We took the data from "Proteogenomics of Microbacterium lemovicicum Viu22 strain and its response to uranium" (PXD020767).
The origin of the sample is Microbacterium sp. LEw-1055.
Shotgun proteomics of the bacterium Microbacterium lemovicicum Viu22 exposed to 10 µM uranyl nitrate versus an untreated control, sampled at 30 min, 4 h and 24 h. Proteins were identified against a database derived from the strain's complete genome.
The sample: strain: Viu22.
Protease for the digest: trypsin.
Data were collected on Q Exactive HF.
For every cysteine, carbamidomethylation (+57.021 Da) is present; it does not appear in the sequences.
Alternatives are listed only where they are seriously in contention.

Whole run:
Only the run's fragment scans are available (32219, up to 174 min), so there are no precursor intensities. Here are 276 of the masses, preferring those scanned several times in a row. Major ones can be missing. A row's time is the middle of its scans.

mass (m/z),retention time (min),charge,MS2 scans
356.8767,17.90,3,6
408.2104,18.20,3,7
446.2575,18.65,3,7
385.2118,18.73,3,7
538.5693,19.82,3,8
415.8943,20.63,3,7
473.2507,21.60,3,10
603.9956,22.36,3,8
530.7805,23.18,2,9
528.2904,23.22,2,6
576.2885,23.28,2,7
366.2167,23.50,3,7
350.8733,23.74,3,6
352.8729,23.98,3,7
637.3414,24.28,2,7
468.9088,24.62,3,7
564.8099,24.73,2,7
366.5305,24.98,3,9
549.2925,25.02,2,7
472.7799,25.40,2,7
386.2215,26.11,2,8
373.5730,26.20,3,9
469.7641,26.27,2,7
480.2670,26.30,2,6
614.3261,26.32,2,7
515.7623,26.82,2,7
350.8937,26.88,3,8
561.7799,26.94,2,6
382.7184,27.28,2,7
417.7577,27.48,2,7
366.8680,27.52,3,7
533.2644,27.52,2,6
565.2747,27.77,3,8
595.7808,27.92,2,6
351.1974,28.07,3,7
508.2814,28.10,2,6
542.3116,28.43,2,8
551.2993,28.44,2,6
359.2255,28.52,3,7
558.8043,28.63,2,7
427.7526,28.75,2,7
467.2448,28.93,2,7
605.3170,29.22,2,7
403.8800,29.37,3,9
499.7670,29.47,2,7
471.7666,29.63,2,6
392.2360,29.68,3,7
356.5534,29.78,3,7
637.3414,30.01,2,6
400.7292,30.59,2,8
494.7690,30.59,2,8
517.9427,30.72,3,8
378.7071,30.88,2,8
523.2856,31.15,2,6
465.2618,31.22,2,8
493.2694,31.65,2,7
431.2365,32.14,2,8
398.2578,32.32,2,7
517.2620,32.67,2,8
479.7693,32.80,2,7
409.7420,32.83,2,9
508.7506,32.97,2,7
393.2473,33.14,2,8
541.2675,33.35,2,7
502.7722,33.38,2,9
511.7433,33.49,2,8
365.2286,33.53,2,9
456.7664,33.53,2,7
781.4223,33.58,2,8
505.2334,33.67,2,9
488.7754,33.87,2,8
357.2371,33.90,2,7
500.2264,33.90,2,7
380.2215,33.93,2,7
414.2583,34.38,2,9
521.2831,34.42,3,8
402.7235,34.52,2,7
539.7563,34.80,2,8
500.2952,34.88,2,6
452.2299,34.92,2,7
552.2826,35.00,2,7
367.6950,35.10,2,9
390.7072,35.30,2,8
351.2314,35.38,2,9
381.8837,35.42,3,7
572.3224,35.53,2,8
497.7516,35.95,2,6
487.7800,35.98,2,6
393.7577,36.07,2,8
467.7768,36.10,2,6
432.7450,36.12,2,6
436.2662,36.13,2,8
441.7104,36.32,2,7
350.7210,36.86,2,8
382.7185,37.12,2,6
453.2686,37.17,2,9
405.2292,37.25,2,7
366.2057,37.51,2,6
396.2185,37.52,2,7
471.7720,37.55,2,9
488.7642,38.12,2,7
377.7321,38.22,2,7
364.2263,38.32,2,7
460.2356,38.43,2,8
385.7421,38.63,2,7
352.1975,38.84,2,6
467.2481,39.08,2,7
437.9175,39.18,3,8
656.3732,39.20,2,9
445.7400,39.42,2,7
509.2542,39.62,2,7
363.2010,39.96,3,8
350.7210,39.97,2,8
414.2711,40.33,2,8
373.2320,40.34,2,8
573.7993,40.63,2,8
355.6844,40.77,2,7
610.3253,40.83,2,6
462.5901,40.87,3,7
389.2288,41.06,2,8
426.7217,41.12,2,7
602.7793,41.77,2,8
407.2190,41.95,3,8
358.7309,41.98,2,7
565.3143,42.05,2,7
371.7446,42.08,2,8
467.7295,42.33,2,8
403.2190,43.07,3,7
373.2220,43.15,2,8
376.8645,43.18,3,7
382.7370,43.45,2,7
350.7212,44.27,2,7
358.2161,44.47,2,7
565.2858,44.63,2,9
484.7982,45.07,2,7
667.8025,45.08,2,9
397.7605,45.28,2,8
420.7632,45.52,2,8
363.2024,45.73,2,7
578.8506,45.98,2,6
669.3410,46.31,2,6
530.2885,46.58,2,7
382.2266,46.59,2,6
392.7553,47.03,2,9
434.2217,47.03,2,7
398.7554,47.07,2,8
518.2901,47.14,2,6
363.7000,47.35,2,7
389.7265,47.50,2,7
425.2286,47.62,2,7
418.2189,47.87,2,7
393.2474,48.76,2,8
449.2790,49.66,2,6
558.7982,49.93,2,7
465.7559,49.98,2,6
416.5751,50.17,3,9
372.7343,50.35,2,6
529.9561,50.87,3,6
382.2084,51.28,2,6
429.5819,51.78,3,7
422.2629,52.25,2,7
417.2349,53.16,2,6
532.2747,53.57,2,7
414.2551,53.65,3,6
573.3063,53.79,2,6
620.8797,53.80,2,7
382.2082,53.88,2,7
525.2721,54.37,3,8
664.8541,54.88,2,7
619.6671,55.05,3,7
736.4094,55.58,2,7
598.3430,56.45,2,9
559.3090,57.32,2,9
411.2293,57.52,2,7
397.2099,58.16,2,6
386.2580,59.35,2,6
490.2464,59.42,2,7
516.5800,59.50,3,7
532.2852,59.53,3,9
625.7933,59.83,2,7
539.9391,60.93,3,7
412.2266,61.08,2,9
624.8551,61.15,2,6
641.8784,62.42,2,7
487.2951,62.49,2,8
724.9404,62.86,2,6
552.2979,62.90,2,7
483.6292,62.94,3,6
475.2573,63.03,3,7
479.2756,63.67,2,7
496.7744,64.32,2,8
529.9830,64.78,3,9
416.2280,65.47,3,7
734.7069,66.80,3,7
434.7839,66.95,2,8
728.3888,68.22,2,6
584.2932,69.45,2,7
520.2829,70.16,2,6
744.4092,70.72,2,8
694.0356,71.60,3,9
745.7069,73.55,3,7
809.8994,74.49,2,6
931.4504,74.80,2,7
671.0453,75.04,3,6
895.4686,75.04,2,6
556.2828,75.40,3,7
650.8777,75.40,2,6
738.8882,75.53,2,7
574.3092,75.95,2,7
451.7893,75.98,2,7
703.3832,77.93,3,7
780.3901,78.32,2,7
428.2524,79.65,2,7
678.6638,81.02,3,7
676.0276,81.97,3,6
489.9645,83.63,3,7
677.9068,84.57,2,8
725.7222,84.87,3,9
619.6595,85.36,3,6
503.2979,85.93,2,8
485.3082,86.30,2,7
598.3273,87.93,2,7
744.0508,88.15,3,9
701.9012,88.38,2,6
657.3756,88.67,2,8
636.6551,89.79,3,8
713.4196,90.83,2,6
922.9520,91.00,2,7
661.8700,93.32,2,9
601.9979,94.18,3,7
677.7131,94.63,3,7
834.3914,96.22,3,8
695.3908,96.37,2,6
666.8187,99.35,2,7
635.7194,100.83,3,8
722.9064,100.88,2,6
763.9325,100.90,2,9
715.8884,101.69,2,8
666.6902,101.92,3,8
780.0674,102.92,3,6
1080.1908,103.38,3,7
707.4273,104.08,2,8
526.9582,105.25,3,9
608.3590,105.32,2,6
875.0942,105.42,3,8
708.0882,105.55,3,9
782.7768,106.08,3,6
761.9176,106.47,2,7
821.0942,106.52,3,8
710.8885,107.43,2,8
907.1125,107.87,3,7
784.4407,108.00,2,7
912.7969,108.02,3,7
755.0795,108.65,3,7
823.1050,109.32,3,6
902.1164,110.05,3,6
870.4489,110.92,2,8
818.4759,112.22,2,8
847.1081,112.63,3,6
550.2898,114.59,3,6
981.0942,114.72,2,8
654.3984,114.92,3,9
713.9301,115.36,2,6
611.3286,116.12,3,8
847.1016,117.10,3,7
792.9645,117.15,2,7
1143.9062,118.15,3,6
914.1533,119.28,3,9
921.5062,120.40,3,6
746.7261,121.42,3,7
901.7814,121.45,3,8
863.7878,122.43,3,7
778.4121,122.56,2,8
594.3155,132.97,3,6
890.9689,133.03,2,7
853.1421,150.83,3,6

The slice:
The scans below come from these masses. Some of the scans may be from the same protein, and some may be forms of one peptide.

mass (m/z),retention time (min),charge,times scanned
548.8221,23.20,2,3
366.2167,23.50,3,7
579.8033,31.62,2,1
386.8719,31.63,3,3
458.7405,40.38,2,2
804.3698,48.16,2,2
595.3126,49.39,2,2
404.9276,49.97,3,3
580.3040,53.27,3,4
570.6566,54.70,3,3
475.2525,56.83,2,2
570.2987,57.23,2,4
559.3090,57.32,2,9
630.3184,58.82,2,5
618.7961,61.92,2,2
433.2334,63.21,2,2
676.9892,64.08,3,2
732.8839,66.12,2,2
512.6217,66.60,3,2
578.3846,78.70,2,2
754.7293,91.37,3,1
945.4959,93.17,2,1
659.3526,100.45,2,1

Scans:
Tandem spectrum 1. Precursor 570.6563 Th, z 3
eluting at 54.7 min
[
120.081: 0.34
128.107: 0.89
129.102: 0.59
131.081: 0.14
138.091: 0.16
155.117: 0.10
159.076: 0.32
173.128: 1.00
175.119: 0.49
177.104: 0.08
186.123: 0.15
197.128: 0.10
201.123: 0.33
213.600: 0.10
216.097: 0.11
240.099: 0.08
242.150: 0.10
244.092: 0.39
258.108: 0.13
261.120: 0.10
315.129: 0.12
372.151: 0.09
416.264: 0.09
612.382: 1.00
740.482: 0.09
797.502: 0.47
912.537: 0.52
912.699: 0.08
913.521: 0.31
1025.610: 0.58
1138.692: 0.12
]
Likeliest peptide: VTGGEQLLDGKPVLQR
Estimated probability: 99%
Next best: none
Ions assigned:
m/z 131.081: internal-TG-CO
m/z 159.076: internal-TG
m/z 173.128: a(2)
m/z 175.119: y(1)
m/z 186.123: internal-GK
m/z 197.128: internal-PV
m/z 201.123: b(2)
m/z 216.097: internal-TGG
m/z 240.099: internal-EQ-H2O
m/z 242.150: internal-QL
m/z 244.092: internal-GGE
m/z 258.108: internal-EQ
m/z 315.129: internal-GEQ
m/z 372.151: internal-GGEQ
m/z 416.264: y(3)
m/z 612.382: y(5)
m/z 740.482: y(6)
m/z 797.502: y(7)
m/z 912.537: y(8)
m/z 1025.610: y(9)
m/z 1138.692: y(10)

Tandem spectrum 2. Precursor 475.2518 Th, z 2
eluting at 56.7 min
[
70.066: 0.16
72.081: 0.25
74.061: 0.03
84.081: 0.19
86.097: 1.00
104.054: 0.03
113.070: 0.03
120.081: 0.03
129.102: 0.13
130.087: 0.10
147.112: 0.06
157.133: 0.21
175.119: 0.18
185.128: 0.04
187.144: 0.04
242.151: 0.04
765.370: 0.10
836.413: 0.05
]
Likeliest peptide: IAGMTGMLR
Estimated probability: 99%
Next best: none
Ions assigned:
m/z 74.061: imm T
m/z 86.097: imm L/I
m/z 104.054: imm M
m/z 157.133: a(2)
m/z 175.119: y(1)
m/z 185.128: b(2)
m/z 242.151: b(3)
m/z 765.370: y(7)
m/z 836.413: y(8)

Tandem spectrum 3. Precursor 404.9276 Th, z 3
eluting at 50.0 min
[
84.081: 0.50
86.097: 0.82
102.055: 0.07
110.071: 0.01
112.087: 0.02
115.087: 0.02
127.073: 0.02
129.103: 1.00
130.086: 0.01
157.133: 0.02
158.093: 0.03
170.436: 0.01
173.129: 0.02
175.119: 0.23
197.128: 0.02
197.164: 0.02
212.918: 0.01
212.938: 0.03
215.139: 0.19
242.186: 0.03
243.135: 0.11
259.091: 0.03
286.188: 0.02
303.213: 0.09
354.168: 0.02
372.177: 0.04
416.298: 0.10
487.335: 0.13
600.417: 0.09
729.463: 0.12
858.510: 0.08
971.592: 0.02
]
Likeliest peptide: LKLEELALKR
Estimated probability: 98%
Next best: none
Ions assigned:
m/z 84.081: imm K-NH3
m/z 86.097: imm L/I
m/z 102.055: imm E
m/z 112.087: imm R-NH3
m/z 158.093: y(1)-NH3
m/z 175.119: y(1)
m/z 215.139: internal-LE-CO
m/z 242.186: b(2)
m/z 243.135: internal-LE
m/z 259.091: internal-EE
m/z 286.188: y(2)-NH3
m/z 303.213: y(2)
m/z 354.168: internal-LEE-H2O
m/z 372.177: internal-LEE
m/z 416.298: y(3)
m/z 487.335: y(4)
m/z 600.417: y(5)
m/z 729.463: y(6)
m/z 858.510: y(7)
m/z 971.592: y(8)

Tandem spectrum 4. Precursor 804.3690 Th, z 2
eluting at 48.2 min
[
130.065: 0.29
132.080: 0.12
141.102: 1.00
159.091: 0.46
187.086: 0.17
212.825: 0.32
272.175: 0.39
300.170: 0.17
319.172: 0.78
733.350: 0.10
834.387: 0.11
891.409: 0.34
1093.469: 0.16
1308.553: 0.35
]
Likeliest peptide: LWTNSDGTEVADGSR
Estimated probability: 90%
Next best: none
Ions assigned:
m/z 159.091: imm W
m/z 272.175: a(2)
m/z 300.170: b(2)
m/z 319.172: y(3)
m/z 733.350: y(7)
m/z 834.387: y(8)
m/z 891.409: y(9)
m/z 1093.469: y(11)
m/z 1308.553: y(13)

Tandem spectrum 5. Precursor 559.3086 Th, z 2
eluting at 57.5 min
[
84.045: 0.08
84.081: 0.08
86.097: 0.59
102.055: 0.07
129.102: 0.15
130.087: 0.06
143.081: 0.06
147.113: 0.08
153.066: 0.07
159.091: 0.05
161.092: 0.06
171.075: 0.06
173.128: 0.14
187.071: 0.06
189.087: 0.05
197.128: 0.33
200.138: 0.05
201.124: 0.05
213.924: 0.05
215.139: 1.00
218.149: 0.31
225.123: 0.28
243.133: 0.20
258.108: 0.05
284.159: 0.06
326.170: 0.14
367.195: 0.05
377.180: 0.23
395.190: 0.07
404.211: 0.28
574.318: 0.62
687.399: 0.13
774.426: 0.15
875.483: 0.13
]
Likeliest peptide: ELTSLGLGEAK
Estimated probability: 99%
Next best: none
Ions assigned:
m/z 84.045: imm E-H2O
m/z 84.081: imm K-NH3
m/z 86.097: imm L/I
m/z 102.055: a(1)
m/z 129.102: y(1)-H2O
m/z 130.087: y(1)-NH3
m/z 147.113: y(1)
m/z 161.092: internal-TS-CO
m/z 171.075: internal-TS-H2O
m/z 187.071: internal-GE
m/z 189.087: internal-TS
m/z 200.138: y(2)-H2O
m/z 201.124: y(2)-NH3
m/z 215.139: a(2)
m/z 218.149: y(2)
m/z 225.123: b(2)-H2O
m/z 243.133: b(2)
m/z 258.108: internal-GEA
m/z 326.170: b(3)-H2O
m/z 404.211: y(4)
m/z 574.318: y(6)
m/z 687.399: y(7)
m/z 774.426: y(8)
m/z 875.483: y(9)

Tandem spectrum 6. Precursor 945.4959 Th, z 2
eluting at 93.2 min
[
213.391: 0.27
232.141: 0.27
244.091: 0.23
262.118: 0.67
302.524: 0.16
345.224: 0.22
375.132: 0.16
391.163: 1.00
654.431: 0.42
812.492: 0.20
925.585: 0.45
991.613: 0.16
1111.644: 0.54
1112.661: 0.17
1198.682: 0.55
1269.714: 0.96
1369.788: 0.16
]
Likeliest peptide: FNEMVASGELSAPIVIGR
Estimated probability: 99%
Next best: none
Ions assigned:
m/z 232.141: y(2)
m/z 244.091: internal-NE
m/z 262.118: b(2)
m/z 345.224: y(3)
m/z 375.132: internal-NEM
m/z 391.163: b(3)
m/z 654.431: y(6)
m/z 812.492: y(8)
m/z 925.585: y(9)
m/z 1111.644: y(11)
m/z 1198.682: y(12)
m/z 1269.714: y(13)

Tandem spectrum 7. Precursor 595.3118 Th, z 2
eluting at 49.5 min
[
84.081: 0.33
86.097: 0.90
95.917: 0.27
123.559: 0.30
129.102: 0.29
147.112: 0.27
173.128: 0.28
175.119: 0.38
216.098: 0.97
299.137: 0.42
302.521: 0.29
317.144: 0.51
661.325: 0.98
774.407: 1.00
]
Likeliest peptide: TNTVLSLGNDR
Estimated probability: 99%
Next best: none
Ions assigned:
m/z 86.097: imm L/I
m/z 175.119: y(1)
m/z 216.098: b(2)
m/z 299.137: b(3)-H2O
m/z 317.144: b(3)
m/z 661.325: y(6)
m/z 774.407: y(7)

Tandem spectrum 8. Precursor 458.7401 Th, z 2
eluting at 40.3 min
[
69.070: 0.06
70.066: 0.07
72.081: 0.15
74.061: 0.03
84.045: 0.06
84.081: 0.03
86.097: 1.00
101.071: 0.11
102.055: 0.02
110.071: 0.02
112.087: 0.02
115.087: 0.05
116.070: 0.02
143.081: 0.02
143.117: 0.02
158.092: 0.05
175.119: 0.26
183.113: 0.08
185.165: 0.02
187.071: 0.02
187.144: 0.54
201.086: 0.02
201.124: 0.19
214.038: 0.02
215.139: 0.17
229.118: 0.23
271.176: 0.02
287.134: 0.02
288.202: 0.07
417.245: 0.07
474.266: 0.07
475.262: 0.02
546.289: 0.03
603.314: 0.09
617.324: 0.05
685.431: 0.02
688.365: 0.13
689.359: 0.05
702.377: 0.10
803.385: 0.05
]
Likeliest peptide: IDAAELER
Estimated probability: 99%
Next best: none
Ions assigned:
m/z 84.045: imm E-H2O
m/z 86.097: imm L/I
m/z 102.055: imm E
m/z 112.087: imm R-NH3
m/z 115.087: internal-AA-CO
m/z 143.081: internal-AA
m/z 158.092: y(1)-NH3
m/z 175.119: y(1)
m/z 187.071: internal-DA
m/z 201.086: internal-AE
m/z 201.124: a(2)
m/z 229.118: b(2)
m/z 287.134: y(2)-NH3
m/z 417.245: y(3)
m/z 546.289: y(4)
m/z 617.324: y(5)
m/z 688.365: y(6)
m/z 803.385: y(7)

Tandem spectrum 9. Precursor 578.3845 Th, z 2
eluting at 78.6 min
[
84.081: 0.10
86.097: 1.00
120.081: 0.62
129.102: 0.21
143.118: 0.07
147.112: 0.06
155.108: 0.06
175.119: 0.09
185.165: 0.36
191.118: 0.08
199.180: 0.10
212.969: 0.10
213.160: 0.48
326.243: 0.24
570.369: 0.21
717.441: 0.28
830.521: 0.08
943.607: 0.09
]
Likeliest peptide: IVLIFPLKGR
Estimated probability: 99%
Next best: none
Ions assigned:
m/z 84.081: imm K-NH3
m/z 86.097: imm L/I
m/z 120.081: imm F
m/z 175.119: y(1)
m/z 185.165: a(2)
m/z 213.160: b(2)
m/z 326.243: b(3)
m/z 570.369: y(5)
m/z 717.441: y(6)
m/z 830.521: y(7)
m/z 943.607: y(8)

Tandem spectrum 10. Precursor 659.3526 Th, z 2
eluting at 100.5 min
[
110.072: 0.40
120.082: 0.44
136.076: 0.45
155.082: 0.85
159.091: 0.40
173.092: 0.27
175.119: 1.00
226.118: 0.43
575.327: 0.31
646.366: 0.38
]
Likeliest peptide: ATAEWLAWTIR
Estimated probability: 90%
Next best: none
Ions assigned:
m/z 155.082: b(2)-H2O
m/z 159.091: imm W
m/z 173.092: b(2)
m/z 175.119: y(1)
m/z 226.118: b(3)-H2O
m/z 575.327: y(4)
m/z 646.366: y(5)

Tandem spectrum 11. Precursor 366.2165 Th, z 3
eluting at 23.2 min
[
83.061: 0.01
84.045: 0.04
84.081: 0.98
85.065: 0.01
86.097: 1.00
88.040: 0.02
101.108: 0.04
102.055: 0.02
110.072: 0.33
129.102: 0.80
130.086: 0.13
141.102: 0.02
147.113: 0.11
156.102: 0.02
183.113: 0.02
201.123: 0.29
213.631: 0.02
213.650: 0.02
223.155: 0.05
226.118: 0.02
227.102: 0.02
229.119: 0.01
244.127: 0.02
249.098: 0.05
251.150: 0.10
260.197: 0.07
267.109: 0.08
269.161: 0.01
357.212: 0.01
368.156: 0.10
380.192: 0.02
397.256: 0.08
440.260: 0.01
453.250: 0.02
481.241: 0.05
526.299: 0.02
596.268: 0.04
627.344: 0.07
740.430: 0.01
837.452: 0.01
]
Likeliest peptide: IKDLTEHLK
Estimated probability: 98%
Next best: none
Ions assigned:
m/z 84.045: imm E-H2O
m/z 84.081: imm K-NH3
m/z 86.097: imm L/I
m/z 88.040: imm D
m/z 101.108: imm K
m/z 102.055: imm E
m/z 110.072: imm H
m/z 129.102: y(1)-H2O
m/z 130.086: y(1)-NH3
m/z 147.113: y(1)
m/z 260.197: y(2)
m/z 357.212: b(3)
m/z 368.156: internal-TEH
m/z 380.192: internal-EHL
m/z 397.256: y(3)
m/z 481.241: internal-LTEH
m/z 526.299: y(4)
m/z 627.344: y(5)
m/z 740.430: y(6)
m/z 837.452: b(7)

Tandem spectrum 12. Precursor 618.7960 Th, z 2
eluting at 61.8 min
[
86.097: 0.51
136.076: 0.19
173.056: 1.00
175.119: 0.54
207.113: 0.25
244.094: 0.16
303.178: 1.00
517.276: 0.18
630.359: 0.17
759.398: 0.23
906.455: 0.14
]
Likeliest peptide: DGASFEIVDQR
Estimated probability: 99%
Next best: none
Ions assigned:
m/z 86.097: imm L/I
m/z 173.056: b(2)
m/z 175.119: y(1)
m/z 244.094: b(3)
m/z 303.178: y(2)
m/z 517.276: y(4)
m/z 630.359: y(5)
m/z 759.398: y(6)
m/z 906.455: y(7)

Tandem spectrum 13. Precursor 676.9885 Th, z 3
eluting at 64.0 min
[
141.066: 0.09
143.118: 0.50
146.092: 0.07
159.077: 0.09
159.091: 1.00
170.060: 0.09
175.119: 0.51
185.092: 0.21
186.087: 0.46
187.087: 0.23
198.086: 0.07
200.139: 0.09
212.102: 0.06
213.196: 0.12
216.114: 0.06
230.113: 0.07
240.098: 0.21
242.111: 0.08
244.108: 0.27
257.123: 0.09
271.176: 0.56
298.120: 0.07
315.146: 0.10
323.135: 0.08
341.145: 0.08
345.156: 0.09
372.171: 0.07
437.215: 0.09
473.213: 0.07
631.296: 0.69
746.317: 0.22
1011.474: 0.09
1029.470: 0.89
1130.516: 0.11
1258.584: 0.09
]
Likeliest peptide: AGGITGWQQTPSVDGHFDR
Estimated probability: 90%
Next best: none
Ions assigned:
m/z 141.066: internal-TG-H2O
m/z 159.077: internal-TG
m/z 159.091: imm W
m/z 175.119: y(1)
m/z 185.092: internal-PS
m/z 186.087: b(3)
m/z 212.102: internal-QT-H2O
m/z 216.114: internal-GW-CO
m/z 230.113: internal-QT
m/z 244.108: internal-GW
m/z 257.123: internal-QQ
m/z 315.146: internal-WQ
m/z 345.156: internal-TGW
m/z 437.215: y(3)
m/z 473.213: internal-TGWQ
m/z 631.296: y(5)
m/z 746.317: y(6)
m/z 1011.474: y(9)-H2O
m/z 1029.470: y(9)
m/z 1130.516: y(10)
m/z 1258.584: y(11)

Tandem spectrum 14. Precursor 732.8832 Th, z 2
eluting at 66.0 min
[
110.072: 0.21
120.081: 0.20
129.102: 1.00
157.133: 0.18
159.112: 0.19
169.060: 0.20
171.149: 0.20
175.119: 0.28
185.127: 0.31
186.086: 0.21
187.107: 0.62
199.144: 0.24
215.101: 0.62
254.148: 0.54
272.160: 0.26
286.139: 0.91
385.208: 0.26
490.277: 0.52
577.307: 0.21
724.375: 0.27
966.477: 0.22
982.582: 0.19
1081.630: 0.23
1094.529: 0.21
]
Likeliest peptide: LASVQNQFSPAFR
Estimated probability: 99%
Next best: none
Ions assigned:
m/z 120.081: imm F
m/z 157.133: a(2)
m/z 175.119: y(1)
m/z 185.127: b(2)
m/z 254.148: b(3)-H2O
m/z 272.160: b(3)
m/z 490.277: y(4)
m/z 577.307: y(5)
m/z 724.375: y(6)
m/z 966.477: y(8)
m/z 1094.529: y(9)

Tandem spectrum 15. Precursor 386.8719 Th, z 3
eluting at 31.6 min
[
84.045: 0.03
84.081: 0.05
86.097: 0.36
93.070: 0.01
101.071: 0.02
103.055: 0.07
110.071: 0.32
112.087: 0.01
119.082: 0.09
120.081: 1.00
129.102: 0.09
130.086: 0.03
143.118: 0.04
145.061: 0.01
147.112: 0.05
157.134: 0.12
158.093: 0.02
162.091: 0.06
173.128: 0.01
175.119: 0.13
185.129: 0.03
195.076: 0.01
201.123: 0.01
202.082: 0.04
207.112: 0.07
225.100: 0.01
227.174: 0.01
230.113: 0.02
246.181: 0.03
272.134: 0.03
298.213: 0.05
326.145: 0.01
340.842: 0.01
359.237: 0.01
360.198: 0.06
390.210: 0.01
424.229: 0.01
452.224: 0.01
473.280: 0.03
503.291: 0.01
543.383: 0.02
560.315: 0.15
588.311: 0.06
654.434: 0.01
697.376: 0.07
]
Likeliest peptide: FSGGLHSIANR
Estimated probability: 99%
Next best: none
Ions assigned:
m/z 86.097: imm L/I
m/z 110.071: imm H
m/z 112.087: imm R-NH3
m/z 120.081: imm F
m/z 145.061: internal-SG
m/z 157.134: internal-IA-CO
m/z 158.093: y(1)-NH3
m/z 173.128: internal-SI-CO
m/z 175.119: y(1)
m/z 185.129: internal-IA
m/z 201.123: internal-SI
m/z 202.082: internal-SGG
m/z 207.112: a(2)
m/z 225.100: internal-HS
m/z 272.134: y(2)-NH3
m/z 360.198: y(3)
m/z 473.280: y(4)
m/z 560.315: y(5)
m/z 697.376: y(6)

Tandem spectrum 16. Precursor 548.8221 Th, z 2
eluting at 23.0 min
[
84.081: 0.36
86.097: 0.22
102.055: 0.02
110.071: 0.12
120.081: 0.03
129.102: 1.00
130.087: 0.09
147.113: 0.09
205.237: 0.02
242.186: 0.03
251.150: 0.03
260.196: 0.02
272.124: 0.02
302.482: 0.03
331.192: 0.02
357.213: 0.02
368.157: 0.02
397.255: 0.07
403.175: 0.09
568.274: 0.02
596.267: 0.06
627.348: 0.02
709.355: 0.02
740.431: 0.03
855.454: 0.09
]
Same neutral mass as scan 11, in a different charge state and at about the same time. Shared peaks include that scan's b(3), y(1), y(2), y(3), y(5) and y(6).
Likeliest peptide: IKDLTEHLK
Estimated probability: 99%
Next best: none
Ions assigned:
m/z 84.081: imm K-NH3
m/z 86.097: imm L/I
m/z 102.055: imm E
m/z 110.071: imm H
m/z 129.102: y(1)-H2O
m/z 130.087: y(1)-NH3
m/z 147.113: y(1)
m/z 242.186: b(2)
m/z 260.196: y(2)
m/z 357.213: b(3)
m/z 368.157: internal-TEH
m/z 397.255: y(3)
m/z 627.348: y(5)
m/z 740.431: y(6)
m/z 855.454: y(7)

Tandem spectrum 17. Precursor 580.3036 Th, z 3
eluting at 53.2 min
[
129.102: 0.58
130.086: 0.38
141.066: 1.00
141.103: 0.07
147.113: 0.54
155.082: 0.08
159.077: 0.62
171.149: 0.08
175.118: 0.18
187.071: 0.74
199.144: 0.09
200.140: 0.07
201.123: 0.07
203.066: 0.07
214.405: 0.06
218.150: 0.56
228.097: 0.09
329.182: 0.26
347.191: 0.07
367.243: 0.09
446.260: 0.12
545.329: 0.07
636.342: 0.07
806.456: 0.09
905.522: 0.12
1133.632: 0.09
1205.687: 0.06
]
Likeliest peptide: ADSDPLRPGDAVVVEAK
Estimated probability: 90%
Next best: none
Ions assigned:
m/z 129.102: y(1)-H2O
m/z 130.086: y(1)-NH3
m/z 147.113: y(1)
m/z 155.082: internal-PG
m/z 159.077: a(2)
m/z 171.149: internal-VV-CO
m/z 187.071: b(2)
m/z 199.144: internal-VV
m/z 200.140: y(2)-H2O
m/z 201.123: y(2)-NH3
m/z 203.066: internal-DS
m/z 218.150: y(2)
m/z 329.182: y(3)-H2O
m/z 347.191: y(3)
m/z 367.243: internal-PLR
m/z 446.260: y(4)
m/z 545.329: y(5)
m/z 636.342: internal-PLRPGD

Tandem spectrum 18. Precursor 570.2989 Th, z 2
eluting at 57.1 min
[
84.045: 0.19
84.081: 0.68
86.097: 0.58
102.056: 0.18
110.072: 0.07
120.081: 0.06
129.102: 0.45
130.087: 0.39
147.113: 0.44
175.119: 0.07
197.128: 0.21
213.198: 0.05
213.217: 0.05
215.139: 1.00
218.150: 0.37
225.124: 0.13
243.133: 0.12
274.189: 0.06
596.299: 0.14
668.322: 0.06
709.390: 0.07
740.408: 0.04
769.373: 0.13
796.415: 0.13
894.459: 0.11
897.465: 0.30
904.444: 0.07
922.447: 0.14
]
Relative to scan 5, this peptide measures about 21.98 Da heavier. The peaks in common include scan 5's b(2), y(1) and y(2). Moved by the same mass: that scan's y(6) to 596.299, y(7) to 709.390, y(8) to 796.415, y(9) to 897.465.
Likeliest peptide: ELTSLGLGEAK with a sodium ion in place of a proton (+21.982 Da) (unlocalised)
Estimated probability: 90%
Next best: none
Ions assigned:
m/z 84.045: imm E-H2O
m/z 84.081: imm K-NH3
m/z 86.097: imm L/I
m/z 102.056: a(1)
m/z 129.102: y(1)-H2O
m/z 130.087: y(1)-NH3
m/z 147.113: y(1)
m/z 215.139: a(2)
m/z 218.150: y(2)
m/z 225.124: b(2)-H2O
m/z 243.133: b(2)
m/z 596.299: y(6)
m/z 709.390: y(7)
m/z 796.415: y(8)
m/z 894.459: a(9)
m/z 897.465: y(9)
m/z 904.444: b(9)-H2O
m/z 922.447: b(9)

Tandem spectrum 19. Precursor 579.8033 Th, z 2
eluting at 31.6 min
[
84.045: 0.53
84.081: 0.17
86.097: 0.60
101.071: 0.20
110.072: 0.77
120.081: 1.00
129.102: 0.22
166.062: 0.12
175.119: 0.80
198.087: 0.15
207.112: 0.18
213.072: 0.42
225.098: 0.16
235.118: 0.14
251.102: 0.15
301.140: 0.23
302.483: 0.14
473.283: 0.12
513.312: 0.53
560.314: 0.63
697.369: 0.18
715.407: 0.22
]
Same neutral mass as scan 15, in a different charge state and at about the same time. Shared peaks include that scan's y(1), y(4), y(5) and y(6).
Likeliest peptide: FSGGLHSIANR
Estimated probability: 90%
Next best: none
Ions assigned:
m/z 86.097: imm L/I
m/z 110.072: imm H
m/z 120.081: imm F
m/z 175.119: y(1)
m/z 207.112: a(2)
m/z 225.098: internal-HS
m/z 473.283: y(4)
m/z 560.314: y(5)
m/z 697.369: y(6)

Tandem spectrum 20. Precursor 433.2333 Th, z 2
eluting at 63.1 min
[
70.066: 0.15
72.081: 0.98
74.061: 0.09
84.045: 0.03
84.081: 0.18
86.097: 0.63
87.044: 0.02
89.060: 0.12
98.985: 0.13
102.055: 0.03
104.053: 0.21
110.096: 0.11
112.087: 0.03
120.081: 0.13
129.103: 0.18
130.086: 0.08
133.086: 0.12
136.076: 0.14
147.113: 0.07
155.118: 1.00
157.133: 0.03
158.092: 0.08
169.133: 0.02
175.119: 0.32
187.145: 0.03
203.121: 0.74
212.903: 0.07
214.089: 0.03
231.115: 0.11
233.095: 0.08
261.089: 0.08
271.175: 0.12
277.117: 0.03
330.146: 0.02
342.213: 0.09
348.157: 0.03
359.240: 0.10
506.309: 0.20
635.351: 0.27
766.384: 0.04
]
Likeliest peptide: VMEFALR
Estimated probability: 99%
Next best: none
Ions assigned:
m/z 72.081: imm V
m/z 84.045: imm E-H2O
m/z 86.097: imm L/I
m/z 102.055: imm E
m/z 104.053: imm M
m/z 112.087: imm R-NH3
m/z 120.081: imm F
m/z 158.092: y(1)-NH3
m/z 175.119: y(1)
m/z 203.121: a(2)
m/z 231.115: b(2)
m/z 233.095: internal-ME-CO
m/z 261.089: internal-ME
m/z 271.175: y(2)-NH3
m/z 277.117: internal-EF
m/z 330.146: internal-EFA-H2O
m/z 342.213: y(3)-NH3
m/z 348.157: internal-EFA
m/z 359.240: y(3)
m/z 506.309: y(4)
m/z 635.351: y(5)
m/z 766.384: y(6)

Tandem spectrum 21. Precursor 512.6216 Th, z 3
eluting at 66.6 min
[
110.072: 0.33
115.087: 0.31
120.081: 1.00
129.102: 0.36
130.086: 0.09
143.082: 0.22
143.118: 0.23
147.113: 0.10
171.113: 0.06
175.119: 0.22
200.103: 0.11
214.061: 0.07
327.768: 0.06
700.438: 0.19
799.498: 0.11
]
Likeliest peptide: AAGIASEHVLLGLER
Estimated probability: 90%
Next best: none
Ions assigned:
m/z 110.072: imm H
m/z 115.087: a(2)
m/z 143.082: b(2)
m/z 143.118: internal-GI-CO
m/z 171.113: internal-GI
m/z 175.119: y(1)
m/z 200.103: b(3)
m/z 700.438: y(6)
m/z 799.498: y(7)

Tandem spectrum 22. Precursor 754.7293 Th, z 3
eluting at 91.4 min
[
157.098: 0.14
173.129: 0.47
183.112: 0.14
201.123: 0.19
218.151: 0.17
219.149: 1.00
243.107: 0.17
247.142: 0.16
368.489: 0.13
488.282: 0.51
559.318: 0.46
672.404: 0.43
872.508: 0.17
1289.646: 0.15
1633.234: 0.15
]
Likeliest peptide: VTAGTSSPLTDGATMSILAGGGAVK
Estimated probability: 60%
Next best: none
Ions assigned:
m/z 173.129: a(2)
m/z 183.112: b(2)-H2O
m/z 201.123: b(2)
m/z 243.107: internal-AGGG
m/z 488.282: y(6)
m/z 559.318: y(7)
m/z 672.404: y(8)

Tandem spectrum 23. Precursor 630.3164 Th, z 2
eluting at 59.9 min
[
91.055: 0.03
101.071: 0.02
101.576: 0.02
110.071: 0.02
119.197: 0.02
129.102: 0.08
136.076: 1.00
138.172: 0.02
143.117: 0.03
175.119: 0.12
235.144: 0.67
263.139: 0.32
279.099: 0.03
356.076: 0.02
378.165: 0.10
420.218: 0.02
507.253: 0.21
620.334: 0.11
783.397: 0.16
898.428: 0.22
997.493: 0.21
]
Likeliest peptide: VYVDYLSASSR
Estimated probability: 99%
Next best: none
Ions assigned:
m/z 136.076: imm Y
m/z 175.119: y(1)
m/z 235.144: a(2)
m/z 263.139: b(2)
m/z 279.099: internal-DY
m/z 378.165: internal-YVD
m/z 420.218: y(4)
m/z 507.253: y(5)
m/z 620.334: y(6)
m/z 783.397: y(7)
m/z 898.428: y(8)
m/z 997.493: y(9)

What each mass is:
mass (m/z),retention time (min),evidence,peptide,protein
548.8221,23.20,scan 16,IKDLTEHLK,rpsO
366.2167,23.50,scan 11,IKDLTEHLK,rpsO
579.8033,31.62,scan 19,FSGGLHSIANR,whiA
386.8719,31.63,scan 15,FSGGLHSIANR,whiA
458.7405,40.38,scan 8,IDAAELER,-
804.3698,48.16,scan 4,LWTNSDGTEVADGSR,-
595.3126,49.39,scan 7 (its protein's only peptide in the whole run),TNTVLSLGNDR,menG (rests on one peptide)
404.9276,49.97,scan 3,LKLEELALKR,-
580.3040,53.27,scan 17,ADSDPLRPGDAVVVEAK,-
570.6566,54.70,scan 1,VTGGEQLLDGKPVLQR,-
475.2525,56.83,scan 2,IAGMTGMLR,-
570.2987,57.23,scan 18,"ELTSLGLGEAK plus a sodium ion in place of a proton (+21.982 Da), site not determined",rplL
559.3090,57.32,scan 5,ELTSLGLGEAK,rplL
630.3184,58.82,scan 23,VYVDYLSASSR,-
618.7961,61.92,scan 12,DGASFEIVDQR,-
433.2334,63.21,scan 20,VMEFALR,-
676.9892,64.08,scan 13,AGGITGWQQTPSVDGHFDR,-
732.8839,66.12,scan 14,LASVQNQFSPAFR,-
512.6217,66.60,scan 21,AAGIASEHVLLGLER,-
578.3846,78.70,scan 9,IVLIFPLKGR,-
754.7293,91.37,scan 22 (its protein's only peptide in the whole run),VTAGTSSPLTDGATMSILAGGGAVK (uncertain),"Thiolase family protein (A0ACD4BAB6), if the peptide is right (rests on one peptide)"
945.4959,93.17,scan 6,FNEMVASGELSAPIVIGR,hutU
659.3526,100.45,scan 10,ATAEWLAWTIR,-